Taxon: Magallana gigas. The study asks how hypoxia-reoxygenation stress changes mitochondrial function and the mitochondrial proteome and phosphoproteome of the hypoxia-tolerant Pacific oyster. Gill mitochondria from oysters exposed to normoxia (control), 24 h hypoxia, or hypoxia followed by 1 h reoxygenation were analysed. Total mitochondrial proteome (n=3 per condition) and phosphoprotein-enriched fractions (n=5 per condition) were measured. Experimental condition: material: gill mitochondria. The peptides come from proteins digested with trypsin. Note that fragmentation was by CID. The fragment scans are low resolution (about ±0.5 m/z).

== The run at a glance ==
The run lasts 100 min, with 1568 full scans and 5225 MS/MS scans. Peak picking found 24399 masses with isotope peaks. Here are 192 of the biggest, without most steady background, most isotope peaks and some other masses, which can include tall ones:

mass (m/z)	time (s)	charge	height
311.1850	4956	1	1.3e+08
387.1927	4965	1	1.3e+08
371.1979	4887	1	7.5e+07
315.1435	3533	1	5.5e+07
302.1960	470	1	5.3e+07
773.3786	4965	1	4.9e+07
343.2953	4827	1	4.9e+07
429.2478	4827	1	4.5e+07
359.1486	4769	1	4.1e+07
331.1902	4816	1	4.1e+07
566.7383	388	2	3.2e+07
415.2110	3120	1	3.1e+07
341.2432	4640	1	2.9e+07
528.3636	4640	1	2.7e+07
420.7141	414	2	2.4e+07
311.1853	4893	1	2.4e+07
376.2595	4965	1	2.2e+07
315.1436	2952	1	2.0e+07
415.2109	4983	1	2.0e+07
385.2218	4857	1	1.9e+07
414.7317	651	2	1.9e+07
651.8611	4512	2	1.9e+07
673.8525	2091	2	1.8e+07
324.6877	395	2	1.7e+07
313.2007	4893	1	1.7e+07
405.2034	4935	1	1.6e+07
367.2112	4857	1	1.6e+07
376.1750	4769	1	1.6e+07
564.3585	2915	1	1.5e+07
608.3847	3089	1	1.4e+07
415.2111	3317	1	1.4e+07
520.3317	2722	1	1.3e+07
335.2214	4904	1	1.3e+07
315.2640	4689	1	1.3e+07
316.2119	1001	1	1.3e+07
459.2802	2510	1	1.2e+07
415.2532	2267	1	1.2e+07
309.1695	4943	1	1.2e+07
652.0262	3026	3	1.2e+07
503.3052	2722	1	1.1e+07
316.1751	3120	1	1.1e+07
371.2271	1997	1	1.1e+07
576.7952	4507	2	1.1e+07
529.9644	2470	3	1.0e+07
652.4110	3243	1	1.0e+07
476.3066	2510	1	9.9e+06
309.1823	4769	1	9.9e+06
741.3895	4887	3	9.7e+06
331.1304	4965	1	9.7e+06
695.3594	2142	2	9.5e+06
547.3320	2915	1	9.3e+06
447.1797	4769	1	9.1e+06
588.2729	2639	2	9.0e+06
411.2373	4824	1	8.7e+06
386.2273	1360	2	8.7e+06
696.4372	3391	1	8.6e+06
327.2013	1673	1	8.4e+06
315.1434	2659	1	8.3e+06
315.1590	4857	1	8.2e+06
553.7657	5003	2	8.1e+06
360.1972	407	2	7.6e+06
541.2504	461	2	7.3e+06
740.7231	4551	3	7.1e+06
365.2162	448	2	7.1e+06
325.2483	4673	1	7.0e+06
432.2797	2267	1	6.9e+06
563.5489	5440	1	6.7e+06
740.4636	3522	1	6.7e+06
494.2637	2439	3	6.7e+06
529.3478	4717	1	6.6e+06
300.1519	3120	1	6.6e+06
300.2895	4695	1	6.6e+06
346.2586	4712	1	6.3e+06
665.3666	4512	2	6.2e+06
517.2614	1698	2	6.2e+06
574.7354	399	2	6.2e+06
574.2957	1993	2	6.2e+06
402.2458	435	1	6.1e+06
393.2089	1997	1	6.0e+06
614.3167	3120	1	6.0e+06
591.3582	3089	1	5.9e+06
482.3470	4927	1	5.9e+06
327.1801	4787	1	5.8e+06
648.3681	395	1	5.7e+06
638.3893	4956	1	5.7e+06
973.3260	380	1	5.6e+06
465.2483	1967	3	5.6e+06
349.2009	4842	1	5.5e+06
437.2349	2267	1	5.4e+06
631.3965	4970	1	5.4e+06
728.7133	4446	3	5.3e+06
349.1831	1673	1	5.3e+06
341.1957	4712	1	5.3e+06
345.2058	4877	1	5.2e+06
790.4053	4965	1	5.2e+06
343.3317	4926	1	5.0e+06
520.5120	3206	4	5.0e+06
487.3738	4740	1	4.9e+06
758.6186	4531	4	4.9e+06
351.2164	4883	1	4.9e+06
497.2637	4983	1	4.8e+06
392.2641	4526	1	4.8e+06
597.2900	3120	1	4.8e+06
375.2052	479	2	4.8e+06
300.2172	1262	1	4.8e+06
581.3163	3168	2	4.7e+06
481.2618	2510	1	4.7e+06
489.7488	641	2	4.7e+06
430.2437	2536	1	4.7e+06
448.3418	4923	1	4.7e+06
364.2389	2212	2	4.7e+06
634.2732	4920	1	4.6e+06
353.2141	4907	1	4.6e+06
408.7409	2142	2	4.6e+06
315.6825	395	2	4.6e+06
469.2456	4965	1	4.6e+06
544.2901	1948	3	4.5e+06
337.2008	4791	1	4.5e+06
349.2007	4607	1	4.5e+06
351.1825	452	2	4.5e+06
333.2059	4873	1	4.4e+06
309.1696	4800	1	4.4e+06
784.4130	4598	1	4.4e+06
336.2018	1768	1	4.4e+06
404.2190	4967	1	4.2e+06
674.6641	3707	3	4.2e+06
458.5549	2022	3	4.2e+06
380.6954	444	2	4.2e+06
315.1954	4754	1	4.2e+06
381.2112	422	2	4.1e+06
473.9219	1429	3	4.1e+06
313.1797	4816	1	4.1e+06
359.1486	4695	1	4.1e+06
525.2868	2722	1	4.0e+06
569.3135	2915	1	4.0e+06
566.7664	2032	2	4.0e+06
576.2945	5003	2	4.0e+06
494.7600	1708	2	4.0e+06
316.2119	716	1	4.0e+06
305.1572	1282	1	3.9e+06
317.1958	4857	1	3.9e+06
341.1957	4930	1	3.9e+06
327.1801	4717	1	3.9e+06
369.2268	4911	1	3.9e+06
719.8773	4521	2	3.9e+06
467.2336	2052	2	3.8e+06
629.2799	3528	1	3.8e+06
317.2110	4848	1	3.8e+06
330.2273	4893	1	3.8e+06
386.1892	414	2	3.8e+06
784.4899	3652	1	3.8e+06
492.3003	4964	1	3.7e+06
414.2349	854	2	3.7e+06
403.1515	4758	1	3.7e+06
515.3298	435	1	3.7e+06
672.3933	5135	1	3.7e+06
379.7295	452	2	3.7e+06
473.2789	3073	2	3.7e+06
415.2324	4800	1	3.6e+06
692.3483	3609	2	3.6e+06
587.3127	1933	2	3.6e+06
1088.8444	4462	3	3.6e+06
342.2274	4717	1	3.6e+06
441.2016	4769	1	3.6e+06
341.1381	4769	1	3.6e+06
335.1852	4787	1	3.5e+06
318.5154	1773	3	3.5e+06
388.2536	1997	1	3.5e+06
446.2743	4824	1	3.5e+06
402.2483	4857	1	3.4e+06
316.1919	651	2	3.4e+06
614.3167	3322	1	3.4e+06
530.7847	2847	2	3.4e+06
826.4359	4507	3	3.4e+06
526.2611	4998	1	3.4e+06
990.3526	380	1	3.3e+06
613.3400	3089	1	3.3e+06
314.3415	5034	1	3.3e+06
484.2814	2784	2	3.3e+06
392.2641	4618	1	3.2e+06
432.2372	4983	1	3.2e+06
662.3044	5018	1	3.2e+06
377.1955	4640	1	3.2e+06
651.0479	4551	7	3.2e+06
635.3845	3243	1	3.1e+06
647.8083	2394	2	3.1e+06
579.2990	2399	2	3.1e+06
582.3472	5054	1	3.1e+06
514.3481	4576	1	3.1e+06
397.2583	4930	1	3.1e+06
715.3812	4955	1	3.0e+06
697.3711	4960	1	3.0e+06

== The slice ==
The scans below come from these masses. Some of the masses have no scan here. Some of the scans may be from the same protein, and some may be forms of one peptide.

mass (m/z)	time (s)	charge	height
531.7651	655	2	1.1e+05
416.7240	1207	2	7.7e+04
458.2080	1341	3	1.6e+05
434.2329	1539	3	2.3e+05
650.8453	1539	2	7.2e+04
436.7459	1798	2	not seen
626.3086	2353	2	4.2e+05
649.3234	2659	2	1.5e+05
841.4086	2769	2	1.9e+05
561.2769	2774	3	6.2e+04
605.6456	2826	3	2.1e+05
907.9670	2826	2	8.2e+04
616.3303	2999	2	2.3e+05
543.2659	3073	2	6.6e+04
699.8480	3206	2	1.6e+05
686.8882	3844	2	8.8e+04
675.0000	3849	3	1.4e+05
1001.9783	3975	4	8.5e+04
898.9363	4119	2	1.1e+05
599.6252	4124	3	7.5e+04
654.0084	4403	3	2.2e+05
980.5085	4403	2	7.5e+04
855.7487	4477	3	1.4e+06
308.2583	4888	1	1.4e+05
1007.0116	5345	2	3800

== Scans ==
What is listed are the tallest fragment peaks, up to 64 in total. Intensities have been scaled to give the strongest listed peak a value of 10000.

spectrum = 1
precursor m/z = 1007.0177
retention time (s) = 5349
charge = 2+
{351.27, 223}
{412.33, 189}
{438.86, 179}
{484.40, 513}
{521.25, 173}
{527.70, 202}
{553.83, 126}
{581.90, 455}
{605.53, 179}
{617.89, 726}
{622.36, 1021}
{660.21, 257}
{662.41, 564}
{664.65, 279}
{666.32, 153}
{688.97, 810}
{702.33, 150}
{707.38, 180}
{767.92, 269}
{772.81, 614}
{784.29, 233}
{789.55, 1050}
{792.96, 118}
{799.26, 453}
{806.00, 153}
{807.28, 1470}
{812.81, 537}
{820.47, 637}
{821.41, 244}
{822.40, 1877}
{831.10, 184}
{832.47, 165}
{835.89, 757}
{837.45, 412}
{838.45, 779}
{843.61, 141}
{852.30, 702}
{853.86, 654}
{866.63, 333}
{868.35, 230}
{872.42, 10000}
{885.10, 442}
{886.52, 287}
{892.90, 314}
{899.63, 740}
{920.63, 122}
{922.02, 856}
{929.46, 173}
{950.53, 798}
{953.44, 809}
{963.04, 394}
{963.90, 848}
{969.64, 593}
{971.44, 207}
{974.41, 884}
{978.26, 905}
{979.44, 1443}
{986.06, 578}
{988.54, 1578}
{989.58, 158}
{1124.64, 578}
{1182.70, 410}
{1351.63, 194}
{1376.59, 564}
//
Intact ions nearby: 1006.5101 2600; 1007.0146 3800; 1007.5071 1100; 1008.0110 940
Putative peptide: not identified

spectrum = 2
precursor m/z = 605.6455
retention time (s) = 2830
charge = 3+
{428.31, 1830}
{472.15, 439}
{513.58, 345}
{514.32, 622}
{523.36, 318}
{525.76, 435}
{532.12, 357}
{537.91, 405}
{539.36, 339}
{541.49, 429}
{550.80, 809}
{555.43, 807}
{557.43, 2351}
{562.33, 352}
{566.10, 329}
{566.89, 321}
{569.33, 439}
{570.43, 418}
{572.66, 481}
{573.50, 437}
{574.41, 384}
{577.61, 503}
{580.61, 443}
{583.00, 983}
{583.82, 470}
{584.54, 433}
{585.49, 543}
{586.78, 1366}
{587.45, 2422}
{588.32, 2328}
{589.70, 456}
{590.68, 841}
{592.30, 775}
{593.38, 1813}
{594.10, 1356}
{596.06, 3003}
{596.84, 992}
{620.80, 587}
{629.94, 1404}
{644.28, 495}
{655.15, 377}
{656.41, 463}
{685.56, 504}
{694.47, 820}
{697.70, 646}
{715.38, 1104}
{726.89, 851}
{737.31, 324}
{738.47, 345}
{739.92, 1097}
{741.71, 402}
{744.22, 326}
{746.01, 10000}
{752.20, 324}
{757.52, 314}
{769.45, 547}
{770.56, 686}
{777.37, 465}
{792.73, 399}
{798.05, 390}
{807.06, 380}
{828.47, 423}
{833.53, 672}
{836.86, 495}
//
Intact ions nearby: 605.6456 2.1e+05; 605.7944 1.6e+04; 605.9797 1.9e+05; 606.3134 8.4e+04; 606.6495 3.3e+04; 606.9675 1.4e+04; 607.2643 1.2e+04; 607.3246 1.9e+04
Putative peptide: AAADTTLASATANVEPVGR [99%]
Protein: Guanine nucleotide-binding protein subunit beta (CGI_10019080, K1PWZ3, Magallana gigas)
Labelled peaks: 428.31 y4 | 557.43 y5 | 656.41 y6 | 770.56 y7 | 550.80 y11++ | 586.78 y12++ | 715.38 b8 | 629.94 b14++ | 694.47 b15++

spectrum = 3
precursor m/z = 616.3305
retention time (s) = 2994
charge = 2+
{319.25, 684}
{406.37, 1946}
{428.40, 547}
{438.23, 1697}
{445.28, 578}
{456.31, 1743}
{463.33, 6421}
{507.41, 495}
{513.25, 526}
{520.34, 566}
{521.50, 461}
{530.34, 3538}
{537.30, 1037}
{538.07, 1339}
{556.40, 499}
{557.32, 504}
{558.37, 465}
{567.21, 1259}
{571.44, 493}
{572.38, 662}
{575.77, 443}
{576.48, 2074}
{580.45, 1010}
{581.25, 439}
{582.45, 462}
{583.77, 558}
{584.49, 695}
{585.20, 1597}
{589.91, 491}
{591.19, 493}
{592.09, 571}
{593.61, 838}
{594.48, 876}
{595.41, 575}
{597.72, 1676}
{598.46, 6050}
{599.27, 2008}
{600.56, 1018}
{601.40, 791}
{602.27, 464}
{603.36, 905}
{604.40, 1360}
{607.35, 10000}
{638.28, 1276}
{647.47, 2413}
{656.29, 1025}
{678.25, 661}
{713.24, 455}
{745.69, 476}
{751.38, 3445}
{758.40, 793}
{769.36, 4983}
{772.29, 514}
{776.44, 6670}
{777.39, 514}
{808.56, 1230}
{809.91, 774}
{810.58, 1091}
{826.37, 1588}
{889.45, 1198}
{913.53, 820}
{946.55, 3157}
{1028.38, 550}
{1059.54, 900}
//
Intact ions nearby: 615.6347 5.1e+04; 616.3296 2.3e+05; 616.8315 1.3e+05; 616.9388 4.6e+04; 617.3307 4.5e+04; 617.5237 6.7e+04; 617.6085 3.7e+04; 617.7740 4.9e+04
Putative peptide: ATLGIEALGSDGK [99%]
Protein: NAD(P)H oxidase (H2O2-forming) (A0A8W8I9Z0, Magallana gigas)
Labelled peaks: 319.25 y3 | 406.37 y4 | 463.33 y5 | 576.48 y6 | 647.47 y7 | 776.44 y8 | 889.45 y9 | 946.55 y10 | 1059.54 y11 | 530.34 y11++ | 456.31 b5 | 585.20 b6 | 656.29 b7 | 769.36 b8 | 826.37 b9 | 913.53 b10 | 758.40 y8-H2O | 438.23 b5-H2O | 638.28 b7-H2O | 751.38 b8-H2O | 808.56 b9-H2O | 428.40 a5 | 607.35 precursor-H2O++ | 777.39 y8 isotope

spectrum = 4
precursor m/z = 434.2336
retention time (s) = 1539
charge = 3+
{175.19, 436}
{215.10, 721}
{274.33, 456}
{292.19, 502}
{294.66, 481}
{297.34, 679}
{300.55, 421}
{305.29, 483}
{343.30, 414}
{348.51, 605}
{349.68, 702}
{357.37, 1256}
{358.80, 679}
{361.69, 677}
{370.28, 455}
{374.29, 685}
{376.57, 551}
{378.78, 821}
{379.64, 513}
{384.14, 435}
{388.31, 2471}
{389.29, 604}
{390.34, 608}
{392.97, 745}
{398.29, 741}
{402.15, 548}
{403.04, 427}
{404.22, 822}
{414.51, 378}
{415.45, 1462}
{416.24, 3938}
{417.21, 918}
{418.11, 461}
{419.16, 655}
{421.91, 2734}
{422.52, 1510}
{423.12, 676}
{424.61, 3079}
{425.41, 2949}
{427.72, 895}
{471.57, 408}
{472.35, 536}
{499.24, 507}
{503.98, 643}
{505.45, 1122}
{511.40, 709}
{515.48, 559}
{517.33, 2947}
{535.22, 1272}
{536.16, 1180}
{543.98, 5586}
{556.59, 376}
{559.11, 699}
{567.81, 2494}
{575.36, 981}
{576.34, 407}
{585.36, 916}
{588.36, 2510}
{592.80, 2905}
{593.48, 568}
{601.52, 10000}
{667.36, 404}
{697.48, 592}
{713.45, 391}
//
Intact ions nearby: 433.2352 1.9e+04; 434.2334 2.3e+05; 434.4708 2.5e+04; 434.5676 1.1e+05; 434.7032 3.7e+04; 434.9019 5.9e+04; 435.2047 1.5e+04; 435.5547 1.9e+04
Putative peptide: VDKLEQAENVR [99%]
Protein: Clathrin heavy chain (A0A8W8KCV2, Magallana gigas)
Labelled peaks: 175.19 y1 | 274.33 y2 | 388.31 y3 | 517.33 y4 | 588.36 y5 | 543.98 y9++ | 601.52 y10++ | 215.10 b2 | 343.30 b3 | 585.36 b5 | 713.45 b6 | 357.37 b6++ | 505.45 b9-H2O++ | 389.29 y3 isotope

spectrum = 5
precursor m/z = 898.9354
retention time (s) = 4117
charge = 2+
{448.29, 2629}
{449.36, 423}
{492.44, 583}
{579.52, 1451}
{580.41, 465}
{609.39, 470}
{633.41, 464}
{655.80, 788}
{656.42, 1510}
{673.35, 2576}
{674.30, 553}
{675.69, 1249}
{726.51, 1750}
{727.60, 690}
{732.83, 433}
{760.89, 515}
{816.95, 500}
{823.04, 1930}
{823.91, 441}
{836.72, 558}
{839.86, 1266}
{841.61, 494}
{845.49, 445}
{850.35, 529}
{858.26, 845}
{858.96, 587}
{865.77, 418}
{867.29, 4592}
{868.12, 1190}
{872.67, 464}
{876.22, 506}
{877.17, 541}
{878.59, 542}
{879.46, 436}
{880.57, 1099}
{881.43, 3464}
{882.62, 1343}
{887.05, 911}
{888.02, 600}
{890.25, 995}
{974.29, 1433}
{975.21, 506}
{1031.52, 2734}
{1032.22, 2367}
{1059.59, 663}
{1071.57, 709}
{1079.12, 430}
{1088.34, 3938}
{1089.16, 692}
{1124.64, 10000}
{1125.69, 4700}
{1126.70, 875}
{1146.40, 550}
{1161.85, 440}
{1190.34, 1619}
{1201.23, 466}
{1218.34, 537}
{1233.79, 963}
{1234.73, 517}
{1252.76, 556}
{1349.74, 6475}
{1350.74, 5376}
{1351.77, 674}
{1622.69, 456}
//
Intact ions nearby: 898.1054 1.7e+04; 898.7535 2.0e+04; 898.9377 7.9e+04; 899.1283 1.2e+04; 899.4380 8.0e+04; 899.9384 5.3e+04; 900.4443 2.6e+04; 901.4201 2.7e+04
Putative peptide: M(+15.99)EGNPQPSTLFSFAVR [99%]
Protein: Clathrin heavy chain (A0A8W8KCV2, Magallana gigas)
Labelled peaks: 492.44 y4 | 579.52 y5 | 726.51 y6 | 839.86 y7 | 1124.64 y10 | 1252.76 y11 | 1349.74 y12 | 675.69 y12++ | 448.29 b4 | 673.35 b6 | 1071.57 b10 | 1622.69 b15 | 656.42 b6-NH3 | 890.25 precursor-H2O++ | 449.36 b4 isotope | 580.41 y5 isotope | 674.30 b6 isotope | 727.60 y6 isotope | 1125.69 y10 isotope | 1350.74 y12 isotope

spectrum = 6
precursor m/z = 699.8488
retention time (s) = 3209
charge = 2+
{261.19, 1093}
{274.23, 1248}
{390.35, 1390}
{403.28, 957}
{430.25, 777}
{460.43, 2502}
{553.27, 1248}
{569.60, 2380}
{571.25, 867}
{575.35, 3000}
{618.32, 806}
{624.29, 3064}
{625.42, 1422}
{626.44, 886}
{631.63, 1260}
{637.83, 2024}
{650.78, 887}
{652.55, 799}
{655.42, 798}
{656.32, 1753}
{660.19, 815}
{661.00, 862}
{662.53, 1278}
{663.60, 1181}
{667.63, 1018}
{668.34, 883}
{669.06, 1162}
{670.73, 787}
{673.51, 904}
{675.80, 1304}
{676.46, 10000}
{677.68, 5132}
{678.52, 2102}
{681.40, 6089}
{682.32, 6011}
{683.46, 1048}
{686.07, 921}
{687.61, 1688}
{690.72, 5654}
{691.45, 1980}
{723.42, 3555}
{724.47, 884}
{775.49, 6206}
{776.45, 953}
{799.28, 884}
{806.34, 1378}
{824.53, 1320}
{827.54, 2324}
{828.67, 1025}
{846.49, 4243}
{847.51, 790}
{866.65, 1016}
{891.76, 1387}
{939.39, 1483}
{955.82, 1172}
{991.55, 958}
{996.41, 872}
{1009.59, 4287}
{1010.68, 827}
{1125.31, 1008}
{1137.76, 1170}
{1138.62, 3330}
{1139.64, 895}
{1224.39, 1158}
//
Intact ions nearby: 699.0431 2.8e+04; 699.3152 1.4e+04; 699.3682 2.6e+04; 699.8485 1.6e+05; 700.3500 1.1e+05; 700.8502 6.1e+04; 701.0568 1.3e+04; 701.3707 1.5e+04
Putative peptide: FLEYAVTDGEVR [99%]
Protein: Aminopeptidase N (A0A8W8MFB7, Magallana gigas)
Labelled peaks: 274.23 y2 | 403.28 y3 | 460.43 y4 | 575.35 y5 | 676.46 y6 | 775.49 y7 | 846.49 y8 | 1009.59 y9 | 1138.62 y10 | 261.19 b2 | 390.35 b3 | 553.27 b4 | 624.29 b5 | 723.42 b6 | 824.53 b7 | 939.39 b8 | 996.41 b9 | 991.55 y9-H2O | 690.72 precursor-H2O++ | 625.42 b5 isotope | 724.47 b6 isotope | 776.45 y7 isotope | 847.51 y8 isotope | 1010.68 y9 isotope | 1139.64 y10 isotope

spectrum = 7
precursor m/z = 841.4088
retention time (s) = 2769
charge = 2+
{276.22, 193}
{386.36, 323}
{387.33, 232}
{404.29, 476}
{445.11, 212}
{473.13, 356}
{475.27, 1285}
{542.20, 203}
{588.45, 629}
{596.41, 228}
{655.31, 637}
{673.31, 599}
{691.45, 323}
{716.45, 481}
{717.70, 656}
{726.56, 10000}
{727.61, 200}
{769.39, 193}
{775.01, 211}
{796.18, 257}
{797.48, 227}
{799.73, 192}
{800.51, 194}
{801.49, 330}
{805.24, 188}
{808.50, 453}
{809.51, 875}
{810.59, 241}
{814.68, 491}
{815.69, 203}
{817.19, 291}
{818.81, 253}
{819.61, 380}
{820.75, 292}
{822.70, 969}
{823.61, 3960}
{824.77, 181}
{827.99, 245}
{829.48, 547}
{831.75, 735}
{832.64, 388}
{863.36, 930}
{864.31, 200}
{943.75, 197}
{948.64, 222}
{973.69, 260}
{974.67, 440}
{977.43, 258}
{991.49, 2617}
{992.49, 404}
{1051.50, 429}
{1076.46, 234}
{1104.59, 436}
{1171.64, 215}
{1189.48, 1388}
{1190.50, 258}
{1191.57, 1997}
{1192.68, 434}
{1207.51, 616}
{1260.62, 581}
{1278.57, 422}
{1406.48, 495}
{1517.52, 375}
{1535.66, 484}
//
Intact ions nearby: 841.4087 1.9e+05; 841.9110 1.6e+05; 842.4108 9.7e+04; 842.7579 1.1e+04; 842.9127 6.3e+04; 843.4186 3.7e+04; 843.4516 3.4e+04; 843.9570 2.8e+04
Putative peptide: ETPYSIQM(+15.99)QIAQEK [99%]
Protein: Calcium-binding mitochondrial carrier protein Aralar1 (CGI_10018434, K1QSK4, Magallana gigas)
Labelled peaks: 276.22 y2 | 404.29 y3 | 475.27 y4 | 588.45 y5 | 716.45 y6 | 863.36 y7 | 991.49 y8 | 1104.59 y9 | 1191.57 y10 | 596.41 y10++ | 726.56 y12++ | 691.45 b6 | 1207.51 b10 | 1278.57 b11 | 1406.48 b12 | 473.13 b4-H2O | 673.31 b6-H2O | 801.49 b7-H2O | 1076.46 b9-H2O | 1189.48 b10-H2O | 1260.62 b11-H2O | 864.31 y7 isotope | 992.49 y8 isotope | 1192.68 y10 isotope

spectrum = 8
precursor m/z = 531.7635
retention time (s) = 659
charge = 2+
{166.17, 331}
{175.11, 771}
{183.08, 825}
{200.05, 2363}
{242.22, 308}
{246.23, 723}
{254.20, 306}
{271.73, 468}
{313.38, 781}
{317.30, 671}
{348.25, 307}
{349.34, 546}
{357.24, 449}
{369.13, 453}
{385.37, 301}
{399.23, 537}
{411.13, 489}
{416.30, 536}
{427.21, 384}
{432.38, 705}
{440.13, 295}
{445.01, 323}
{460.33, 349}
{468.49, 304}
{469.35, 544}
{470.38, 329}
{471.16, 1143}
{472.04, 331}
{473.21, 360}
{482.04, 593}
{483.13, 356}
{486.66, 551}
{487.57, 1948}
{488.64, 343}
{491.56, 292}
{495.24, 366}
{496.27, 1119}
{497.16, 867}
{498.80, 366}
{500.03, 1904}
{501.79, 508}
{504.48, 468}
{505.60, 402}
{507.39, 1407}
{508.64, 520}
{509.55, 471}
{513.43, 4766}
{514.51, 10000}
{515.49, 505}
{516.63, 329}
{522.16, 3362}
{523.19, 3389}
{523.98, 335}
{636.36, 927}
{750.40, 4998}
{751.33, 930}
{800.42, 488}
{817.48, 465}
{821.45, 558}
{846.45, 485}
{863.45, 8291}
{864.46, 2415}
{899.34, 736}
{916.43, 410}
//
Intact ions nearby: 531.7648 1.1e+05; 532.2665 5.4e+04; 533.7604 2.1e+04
Putative peptide: AQLNENM(+15.99)VK [99%]
Protein: Clathrin heavy chain (A0A8W8KCV2, Magallana gigas)
Labelled peaks: 246.23 y2 | 507.39 y4 | 254.20 y4++ | 636.36 y5 | 750.40 y6 | 863.45 y7 | 496.27 y8++ | 200.05 b2 | 313.38 b3 | 427.21 b4 | 817.48 b7 | 916.43 b8 | 846.45 y7-NH3 | 487.57 y8-H2O++ | 183.08 b2-NH3 | 800.42 b7-NH3 | 523.19 precursor-H2O++ | 751.33 y6 isotope | 864.46 y7 isotope

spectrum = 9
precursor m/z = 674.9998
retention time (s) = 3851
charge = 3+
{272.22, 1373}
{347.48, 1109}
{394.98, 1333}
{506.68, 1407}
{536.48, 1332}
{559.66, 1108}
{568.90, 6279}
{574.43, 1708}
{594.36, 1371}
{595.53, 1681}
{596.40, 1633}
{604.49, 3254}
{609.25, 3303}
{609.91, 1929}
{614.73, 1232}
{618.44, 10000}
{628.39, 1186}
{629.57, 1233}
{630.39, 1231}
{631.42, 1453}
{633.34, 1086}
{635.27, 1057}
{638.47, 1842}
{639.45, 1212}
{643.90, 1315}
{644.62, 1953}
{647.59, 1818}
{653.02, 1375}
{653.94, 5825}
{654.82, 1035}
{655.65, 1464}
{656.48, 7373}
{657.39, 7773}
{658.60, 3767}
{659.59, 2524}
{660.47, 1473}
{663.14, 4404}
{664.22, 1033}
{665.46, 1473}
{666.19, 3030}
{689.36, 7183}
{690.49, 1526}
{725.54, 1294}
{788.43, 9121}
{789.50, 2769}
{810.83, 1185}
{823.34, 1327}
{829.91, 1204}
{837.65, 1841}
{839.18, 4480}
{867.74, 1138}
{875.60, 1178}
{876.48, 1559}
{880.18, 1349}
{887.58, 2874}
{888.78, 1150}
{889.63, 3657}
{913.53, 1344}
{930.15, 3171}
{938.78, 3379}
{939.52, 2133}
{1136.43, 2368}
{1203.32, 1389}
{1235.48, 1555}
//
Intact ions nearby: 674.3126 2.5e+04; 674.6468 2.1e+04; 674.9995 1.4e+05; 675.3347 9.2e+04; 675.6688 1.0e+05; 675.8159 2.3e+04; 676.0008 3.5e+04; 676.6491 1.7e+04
Putative peptide: FVDHIFDDM(+15.99)VVDQVTVK [98%]
Protein: Dolichyl-diphosphooligosaccharide--protein glycosyltransferase subunit 1 (A0A8W8LRU3, Magallana gigas)
Labelled peaks: 574.43 y5 | 689.36 y6 | 788.43 y7 | 394.98 y7++ | 887.58 y8 | 1136.43 b9 | 568.90 b9++ | 1235.48 b10 | 618.44 b10++ | 725.54 b12++ | 839.18 b14++ | 889.63 b15++ | 594.36 b5-H2O | 609.25 b10-H2O++ | 829.91 b14-H2O++ | 938.78 y16++ or b16++ | 690.49 y6 isotope

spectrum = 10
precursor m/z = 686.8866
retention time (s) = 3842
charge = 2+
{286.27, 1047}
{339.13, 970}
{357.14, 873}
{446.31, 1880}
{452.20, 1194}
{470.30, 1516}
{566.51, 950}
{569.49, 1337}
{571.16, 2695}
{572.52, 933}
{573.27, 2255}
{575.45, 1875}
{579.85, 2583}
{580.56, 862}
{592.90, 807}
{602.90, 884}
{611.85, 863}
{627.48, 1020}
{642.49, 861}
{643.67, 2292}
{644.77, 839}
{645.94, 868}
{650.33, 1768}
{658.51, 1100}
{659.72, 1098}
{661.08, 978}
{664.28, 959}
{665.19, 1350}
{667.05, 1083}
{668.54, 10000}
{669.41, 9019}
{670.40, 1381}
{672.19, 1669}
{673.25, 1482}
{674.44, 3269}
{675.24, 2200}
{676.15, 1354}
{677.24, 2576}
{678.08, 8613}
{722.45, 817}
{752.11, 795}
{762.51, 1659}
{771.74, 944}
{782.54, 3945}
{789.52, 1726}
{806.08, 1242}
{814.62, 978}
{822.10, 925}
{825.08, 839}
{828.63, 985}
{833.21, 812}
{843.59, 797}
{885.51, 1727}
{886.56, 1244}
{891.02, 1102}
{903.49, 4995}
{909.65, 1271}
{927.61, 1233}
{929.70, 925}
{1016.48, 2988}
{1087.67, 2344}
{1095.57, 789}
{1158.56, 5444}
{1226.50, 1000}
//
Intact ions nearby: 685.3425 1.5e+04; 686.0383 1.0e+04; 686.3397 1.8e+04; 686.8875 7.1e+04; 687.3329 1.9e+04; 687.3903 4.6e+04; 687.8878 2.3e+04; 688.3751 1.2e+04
Putative peptide: TIAALNTLEGELK [99%]
Protein: Arginine kinase (A0A8W8JJL1, Magallana gigas)
Labelled peaks: 446.31 y4 | 575.45 y5 | 789.52 y7 | 903.49 y8 | 1016.48 y9 | 1087.67 y10 | 1158.56 y11 | 579.85 y11++ | 286.27 b3 | 357.14 b4 | 470.30 b5 | 927.61 b9 | 1226.50 b12 | 885.51 y8-H2O | 339.13 b4-H2O | 1095.57 b11-H2O | 452.20 b5-H2O or y8++ | 678.08 precursor-H2O++ | 886.56 y8-H2O isotope

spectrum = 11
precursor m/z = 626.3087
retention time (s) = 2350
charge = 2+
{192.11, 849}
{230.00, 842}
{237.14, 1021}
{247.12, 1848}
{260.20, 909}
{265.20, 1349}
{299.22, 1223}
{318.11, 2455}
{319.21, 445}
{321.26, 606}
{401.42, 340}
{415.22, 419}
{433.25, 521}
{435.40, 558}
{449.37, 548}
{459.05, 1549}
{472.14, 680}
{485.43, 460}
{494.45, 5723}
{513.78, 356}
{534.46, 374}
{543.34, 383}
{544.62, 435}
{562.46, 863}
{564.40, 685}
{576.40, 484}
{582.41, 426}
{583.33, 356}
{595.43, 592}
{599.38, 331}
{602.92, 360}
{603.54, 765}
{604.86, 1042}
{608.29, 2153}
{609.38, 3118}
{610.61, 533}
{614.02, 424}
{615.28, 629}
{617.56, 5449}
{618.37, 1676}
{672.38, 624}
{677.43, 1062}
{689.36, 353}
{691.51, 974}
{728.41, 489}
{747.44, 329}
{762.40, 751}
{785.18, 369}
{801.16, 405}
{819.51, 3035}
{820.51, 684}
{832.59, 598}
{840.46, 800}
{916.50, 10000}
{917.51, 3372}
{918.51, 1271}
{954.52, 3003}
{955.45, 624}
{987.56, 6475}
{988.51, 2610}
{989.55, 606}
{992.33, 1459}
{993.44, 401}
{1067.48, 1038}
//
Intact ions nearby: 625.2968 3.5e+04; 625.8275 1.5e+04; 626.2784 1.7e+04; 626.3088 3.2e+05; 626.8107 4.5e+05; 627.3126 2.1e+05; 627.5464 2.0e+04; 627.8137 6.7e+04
Putative peptide: YTAPTDEVDLK [99%]
Protein: Endoplasmic reticulum transmembrane protein (A0A8W8LTP7, Magallana gigas)
Labelled peaks: 260.20 y2 | 819.51 y7 | 916.50 y8 | 459.05 y8++ | 987.56 y9 | 494.45 y9++ | 265.20 b2 | 433.25 b4 | 992.33 b9 | 247.12 b2-H2O | 318.11 b3-H2O | 415.22 b4-H2O | 237.14 a2 | 617.56 precursor-H2O++ | 820.51 y7 isotope | 917.51 y8 isotope | 988.51 y9 isotope | 993.44 b9 isotope

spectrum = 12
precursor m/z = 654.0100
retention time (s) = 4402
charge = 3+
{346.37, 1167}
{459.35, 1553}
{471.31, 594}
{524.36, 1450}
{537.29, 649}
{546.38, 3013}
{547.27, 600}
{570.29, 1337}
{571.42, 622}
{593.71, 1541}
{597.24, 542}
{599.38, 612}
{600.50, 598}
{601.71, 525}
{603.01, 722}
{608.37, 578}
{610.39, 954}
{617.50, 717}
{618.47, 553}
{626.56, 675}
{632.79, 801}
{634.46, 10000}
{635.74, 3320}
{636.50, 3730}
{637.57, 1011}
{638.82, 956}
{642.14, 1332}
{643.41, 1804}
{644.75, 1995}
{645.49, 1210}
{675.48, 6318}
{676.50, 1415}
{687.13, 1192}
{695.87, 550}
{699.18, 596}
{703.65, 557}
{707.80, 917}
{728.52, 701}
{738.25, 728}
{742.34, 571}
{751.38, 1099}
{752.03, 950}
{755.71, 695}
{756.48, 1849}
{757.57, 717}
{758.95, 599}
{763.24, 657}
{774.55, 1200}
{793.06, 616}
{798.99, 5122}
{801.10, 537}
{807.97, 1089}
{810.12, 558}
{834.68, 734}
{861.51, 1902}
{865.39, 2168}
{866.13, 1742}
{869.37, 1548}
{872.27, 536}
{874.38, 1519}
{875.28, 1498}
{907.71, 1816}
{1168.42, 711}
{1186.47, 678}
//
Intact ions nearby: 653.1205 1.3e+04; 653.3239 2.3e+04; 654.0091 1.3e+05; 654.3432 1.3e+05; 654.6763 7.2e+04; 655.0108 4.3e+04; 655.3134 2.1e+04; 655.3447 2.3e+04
Putative peptide: LVEEVGEISETVESLQAK [99%]
Protein: Tektin (A0A8W8IGH4, Magallana gigas)
Labelled peaks: 346.37 y3 | 459.35 y4 | 546.38 y5 | 675.48 y6 | 774.55 y7 | 603.01 y11++ | 695.87 y13++ | 810.12 y15++ | 874.38 y16++ | 471.31 b4 | 570.29 b5 | 756.48 b7 | 869.37 b8 | 643.41 b12++ | 707.80 b13++ | 751.38 b14++ | 807.97 b15++ | 872.27 b16++ | 907.71 b17++ | 687.13 y13-H2O++ | 634.46 b12-H2O++ | 798.99 b15-H2O++ | 547.27 y5 isotope | 571.42 b5 isotope | 676.50 y6 isotope | 757.57 b7 isotope

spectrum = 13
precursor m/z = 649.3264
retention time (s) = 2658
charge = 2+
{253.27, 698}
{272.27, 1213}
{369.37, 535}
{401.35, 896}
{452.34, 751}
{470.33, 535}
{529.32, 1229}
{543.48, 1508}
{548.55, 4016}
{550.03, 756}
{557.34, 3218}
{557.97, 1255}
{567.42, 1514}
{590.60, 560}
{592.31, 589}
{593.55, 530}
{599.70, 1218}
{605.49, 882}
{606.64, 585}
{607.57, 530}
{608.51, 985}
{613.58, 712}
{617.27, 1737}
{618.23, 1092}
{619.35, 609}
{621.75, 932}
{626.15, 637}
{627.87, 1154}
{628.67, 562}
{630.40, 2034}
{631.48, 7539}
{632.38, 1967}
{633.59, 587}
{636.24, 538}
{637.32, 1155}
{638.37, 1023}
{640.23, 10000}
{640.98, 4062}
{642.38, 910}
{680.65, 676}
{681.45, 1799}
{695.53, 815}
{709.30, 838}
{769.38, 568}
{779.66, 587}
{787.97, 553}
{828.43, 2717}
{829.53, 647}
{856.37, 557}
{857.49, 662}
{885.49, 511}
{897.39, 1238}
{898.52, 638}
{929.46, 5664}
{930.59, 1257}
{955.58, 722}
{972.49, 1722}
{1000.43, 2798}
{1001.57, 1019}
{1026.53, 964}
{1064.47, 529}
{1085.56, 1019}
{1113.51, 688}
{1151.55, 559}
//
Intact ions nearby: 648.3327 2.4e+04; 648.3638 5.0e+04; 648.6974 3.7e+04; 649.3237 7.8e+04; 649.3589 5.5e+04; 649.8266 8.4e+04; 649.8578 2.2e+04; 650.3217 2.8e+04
Putative peptide: LALATFNGM(+15.99)ESK [99%]
Protein: Calcium-binding mitochondrial carrier protein Aralar1 (CGI_10018434, K1QSK4, Magallana gigas)
Labelled peaks: 567.42 y5 | 681.45 y6 | 828.43 y7 | 929.46 y8 | 1000.43 y9 | 1113.51 y10 | 557.34 y10++ | 369.37 b4 | 470.33 b5 | 617.27 b6 | 1064.47 b10 | 1151.55 b11 | 548.55 y10-H2O++ | 452.34 b5-H2O | 640.23 precursor-H2O++ | 829.53 y7 isotope | 930.59 y8 isotope | 1001.57 y9 isotope

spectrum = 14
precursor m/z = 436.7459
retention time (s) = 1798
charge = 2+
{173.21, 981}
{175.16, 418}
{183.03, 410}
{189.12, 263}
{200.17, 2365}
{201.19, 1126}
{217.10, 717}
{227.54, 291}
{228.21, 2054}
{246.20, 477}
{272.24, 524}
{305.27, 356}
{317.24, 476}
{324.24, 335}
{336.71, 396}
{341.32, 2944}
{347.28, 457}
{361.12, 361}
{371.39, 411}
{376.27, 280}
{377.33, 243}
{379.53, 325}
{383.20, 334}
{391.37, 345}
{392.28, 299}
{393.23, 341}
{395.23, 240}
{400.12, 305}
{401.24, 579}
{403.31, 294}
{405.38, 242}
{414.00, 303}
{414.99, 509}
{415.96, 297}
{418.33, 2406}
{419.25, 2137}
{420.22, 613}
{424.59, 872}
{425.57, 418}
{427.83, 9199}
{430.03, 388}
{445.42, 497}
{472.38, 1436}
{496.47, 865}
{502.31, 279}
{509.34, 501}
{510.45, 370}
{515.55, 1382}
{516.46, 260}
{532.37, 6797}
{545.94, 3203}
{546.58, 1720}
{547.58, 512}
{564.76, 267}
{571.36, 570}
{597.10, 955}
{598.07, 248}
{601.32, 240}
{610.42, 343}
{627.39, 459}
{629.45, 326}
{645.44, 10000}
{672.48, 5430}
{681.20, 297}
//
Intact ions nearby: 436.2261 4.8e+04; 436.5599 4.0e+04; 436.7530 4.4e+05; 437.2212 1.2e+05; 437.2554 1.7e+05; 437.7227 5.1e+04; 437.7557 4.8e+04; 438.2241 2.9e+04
Putative peptide: SLAVTPER [85%] or anything else [15%]
Protein: DUF6589 domain-containing protein (CGI_10001858, K1QST7, Magallana gigas)
Labelled peaks: 175.16 y1 | 401.24 y3 | 502.31 y4 | 601.32 y5 | 672.48 y6 | 201.19 b2 | 272.24 b3 | 371.39 b4 | 472.38 b5 | 173.21 a2 | 427.83 precursor-H2O++

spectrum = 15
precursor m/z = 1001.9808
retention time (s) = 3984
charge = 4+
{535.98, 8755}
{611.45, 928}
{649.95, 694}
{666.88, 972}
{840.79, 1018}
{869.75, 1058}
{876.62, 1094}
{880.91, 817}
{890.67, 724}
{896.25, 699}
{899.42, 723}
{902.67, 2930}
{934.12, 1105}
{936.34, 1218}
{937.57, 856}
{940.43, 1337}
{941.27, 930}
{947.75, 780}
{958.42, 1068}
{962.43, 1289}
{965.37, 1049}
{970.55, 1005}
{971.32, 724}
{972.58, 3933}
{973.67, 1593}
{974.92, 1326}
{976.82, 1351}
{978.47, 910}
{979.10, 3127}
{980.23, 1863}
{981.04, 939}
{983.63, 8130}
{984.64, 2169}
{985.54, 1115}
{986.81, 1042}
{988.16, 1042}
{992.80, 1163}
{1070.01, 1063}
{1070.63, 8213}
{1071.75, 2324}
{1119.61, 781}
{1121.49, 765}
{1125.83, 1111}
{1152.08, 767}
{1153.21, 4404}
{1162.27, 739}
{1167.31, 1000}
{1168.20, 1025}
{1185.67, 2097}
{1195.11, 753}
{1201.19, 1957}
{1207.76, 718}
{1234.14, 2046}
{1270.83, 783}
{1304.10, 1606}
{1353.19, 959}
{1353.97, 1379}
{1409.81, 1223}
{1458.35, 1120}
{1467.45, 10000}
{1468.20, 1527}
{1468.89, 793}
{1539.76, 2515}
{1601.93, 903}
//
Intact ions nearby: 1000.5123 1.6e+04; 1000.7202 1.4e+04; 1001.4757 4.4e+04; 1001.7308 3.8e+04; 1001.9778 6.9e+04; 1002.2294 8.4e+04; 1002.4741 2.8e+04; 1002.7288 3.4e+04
Putative peptide: unknown

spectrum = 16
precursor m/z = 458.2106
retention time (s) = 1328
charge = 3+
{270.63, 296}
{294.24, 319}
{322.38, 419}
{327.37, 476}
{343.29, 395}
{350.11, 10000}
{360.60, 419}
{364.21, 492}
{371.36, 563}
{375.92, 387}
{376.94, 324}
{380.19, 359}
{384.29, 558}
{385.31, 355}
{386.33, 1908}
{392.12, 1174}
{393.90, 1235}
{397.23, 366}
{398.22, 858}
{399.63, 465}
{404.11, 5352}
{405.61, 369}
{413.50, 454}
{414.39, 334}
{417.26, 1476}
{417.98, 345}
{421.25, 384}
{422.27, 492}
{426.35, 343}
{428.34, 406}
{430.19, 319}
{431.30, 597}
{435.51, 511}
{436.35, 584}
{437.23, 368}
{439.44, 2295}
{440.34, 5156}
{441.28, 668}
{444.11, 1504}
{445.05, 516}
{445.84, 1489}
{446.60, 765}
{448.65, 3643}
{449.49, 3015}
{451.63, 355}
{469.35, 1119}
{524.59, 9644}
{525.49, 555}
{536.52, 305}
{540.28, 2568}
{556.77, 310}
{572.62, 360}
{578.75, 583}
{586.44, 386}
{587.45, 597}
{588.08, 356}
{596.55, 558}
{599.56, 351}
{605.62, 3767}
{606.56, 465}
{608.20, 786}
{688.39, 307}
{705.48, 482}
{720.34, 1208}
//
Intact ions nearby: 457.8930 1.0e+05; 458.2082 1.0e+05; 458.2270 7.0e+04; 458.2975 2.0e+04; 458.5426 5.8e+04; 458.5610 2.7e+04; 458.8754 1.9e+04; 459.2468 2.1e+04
Putative peptide: HNPDAANLAM(+15.99)M(+15.99)R [70%] or anything else [30%]
Protein: Endoplasmic reticulum transmembrane protein (A0A8W8LTP7, Magallana gigas), if the peptide is right
Labelled peaks: 469.35 y3 | 540.28 y4 | 720.34 b7 | 417.26 b8++ | 444.11 b9-H2O++ or b9-NH3++

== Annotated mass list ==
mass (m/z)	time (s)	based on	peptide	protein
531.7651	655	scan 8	AQLNENM(+15.99)VK	Clathrin heavy chain (A0A8W8KCV2)
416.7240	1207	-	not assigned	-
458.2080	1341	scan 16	HNPDAANLAM(+15.99)M(+15.99)R (uncertain)	Endoplasmic reticulum transmembrane protein (A0A8W8LTP7), if the peptide is right
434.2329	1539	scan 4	VDKLEQAENVR	Clathrin heavy chain (A0A8W8KCV2)
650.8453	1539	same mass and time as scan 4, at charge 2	VDKLEQAENVR	Clathrin heavy chain (A0A8W8KCV2)
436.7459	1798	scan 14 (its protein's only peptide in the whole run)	SLAVTPER	DUF6589 domain-containing protein (K1QST7) (rests on one peptide)
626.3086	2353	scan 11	YTAPTDEVDLK	Endoplasmic reticulum transmembrane protein (A0A8W8LTP7)
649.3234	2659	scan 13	LALATFNGM(+15.99)ESK	Calcium-binding mitochondrial carrier protein Aralar1 (K1QSK4)
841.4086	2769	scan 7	ETPYSIQM(+15.99)QIAQEK	Calcium-binding mitochondrial carrier protein Aralar1 (K1QSK4)
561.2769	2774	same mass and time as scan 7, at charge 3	ETPYSIQM(+15.99)QIAQEK	Calcium-binding mitochondrial carrier protein Aralar1 (K1QSK4)
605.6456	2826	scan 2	AAADTTLASATANVEPVGR	Guanine nucleotide-binding protein subunit beta (K1PWZ3)
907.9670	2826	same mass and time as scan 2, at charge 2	AAADTTLASATANVEPVGR	Guanine nucleotide-binding protein subunit beta (K1PWZ3)
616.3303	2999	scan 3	ATLGIEALGSDGK	NAD(P)H oxidase (H2O2-forming) (A0A8W8I9Z0)
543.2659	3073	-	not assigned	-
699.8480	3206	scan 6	FLEYAVTDGEVR	Aminopeptidase N (A0A8W8MFB7)
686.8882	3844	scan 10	TIAALNTLEGELK	Arginine kinase (A0A8W8JJL1)
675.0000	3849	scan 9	FVDHIFDDM(+15.99)VVDQVTVK	Dolichyl-diphosphooligosaccharide--protein glycosyltransferase subunit 1 (A0A8W8LRU3)
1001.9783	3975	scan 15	not assigned	-
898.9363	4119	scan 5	M(+15.99)EGNPQPSTLFSFAVR	Clathrin heavy chain (A0A8W8KCV2)
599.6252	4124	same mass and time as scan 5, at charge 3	M(+15.99)EGNPQPSTLFSFAVR	Clathrin heavy chain (A0A8W8KCV2)
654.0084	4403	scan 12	LVEEVGEISETVESLQAK	Tektin (A0A8W8IGH4)
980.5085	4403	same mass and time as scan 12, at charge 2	LVEEVGEISETVESLQAK	Tektin (A0A8W8IGH4)
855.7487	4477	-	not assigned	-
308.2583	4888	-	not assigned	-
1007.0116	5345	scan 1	not assigned	-

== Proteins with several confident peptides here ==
- Scans 4, 5 and 8: 3 peptides of Clathrin heavy chain (A0A8W8KCV2, Magallana gigas). These scans cover residues 212-227, 1120-1128 and 1616-1626 of its 1686 residues.
- Scans 7 and 13: 2 peptides of Calcium-binding mitochondrial carrier protein Aralar1 (CGI_10018434, K1QSK4, Magallana gigas). These scans cover residues 745-758 and 1089-1100 of its 1114 residues.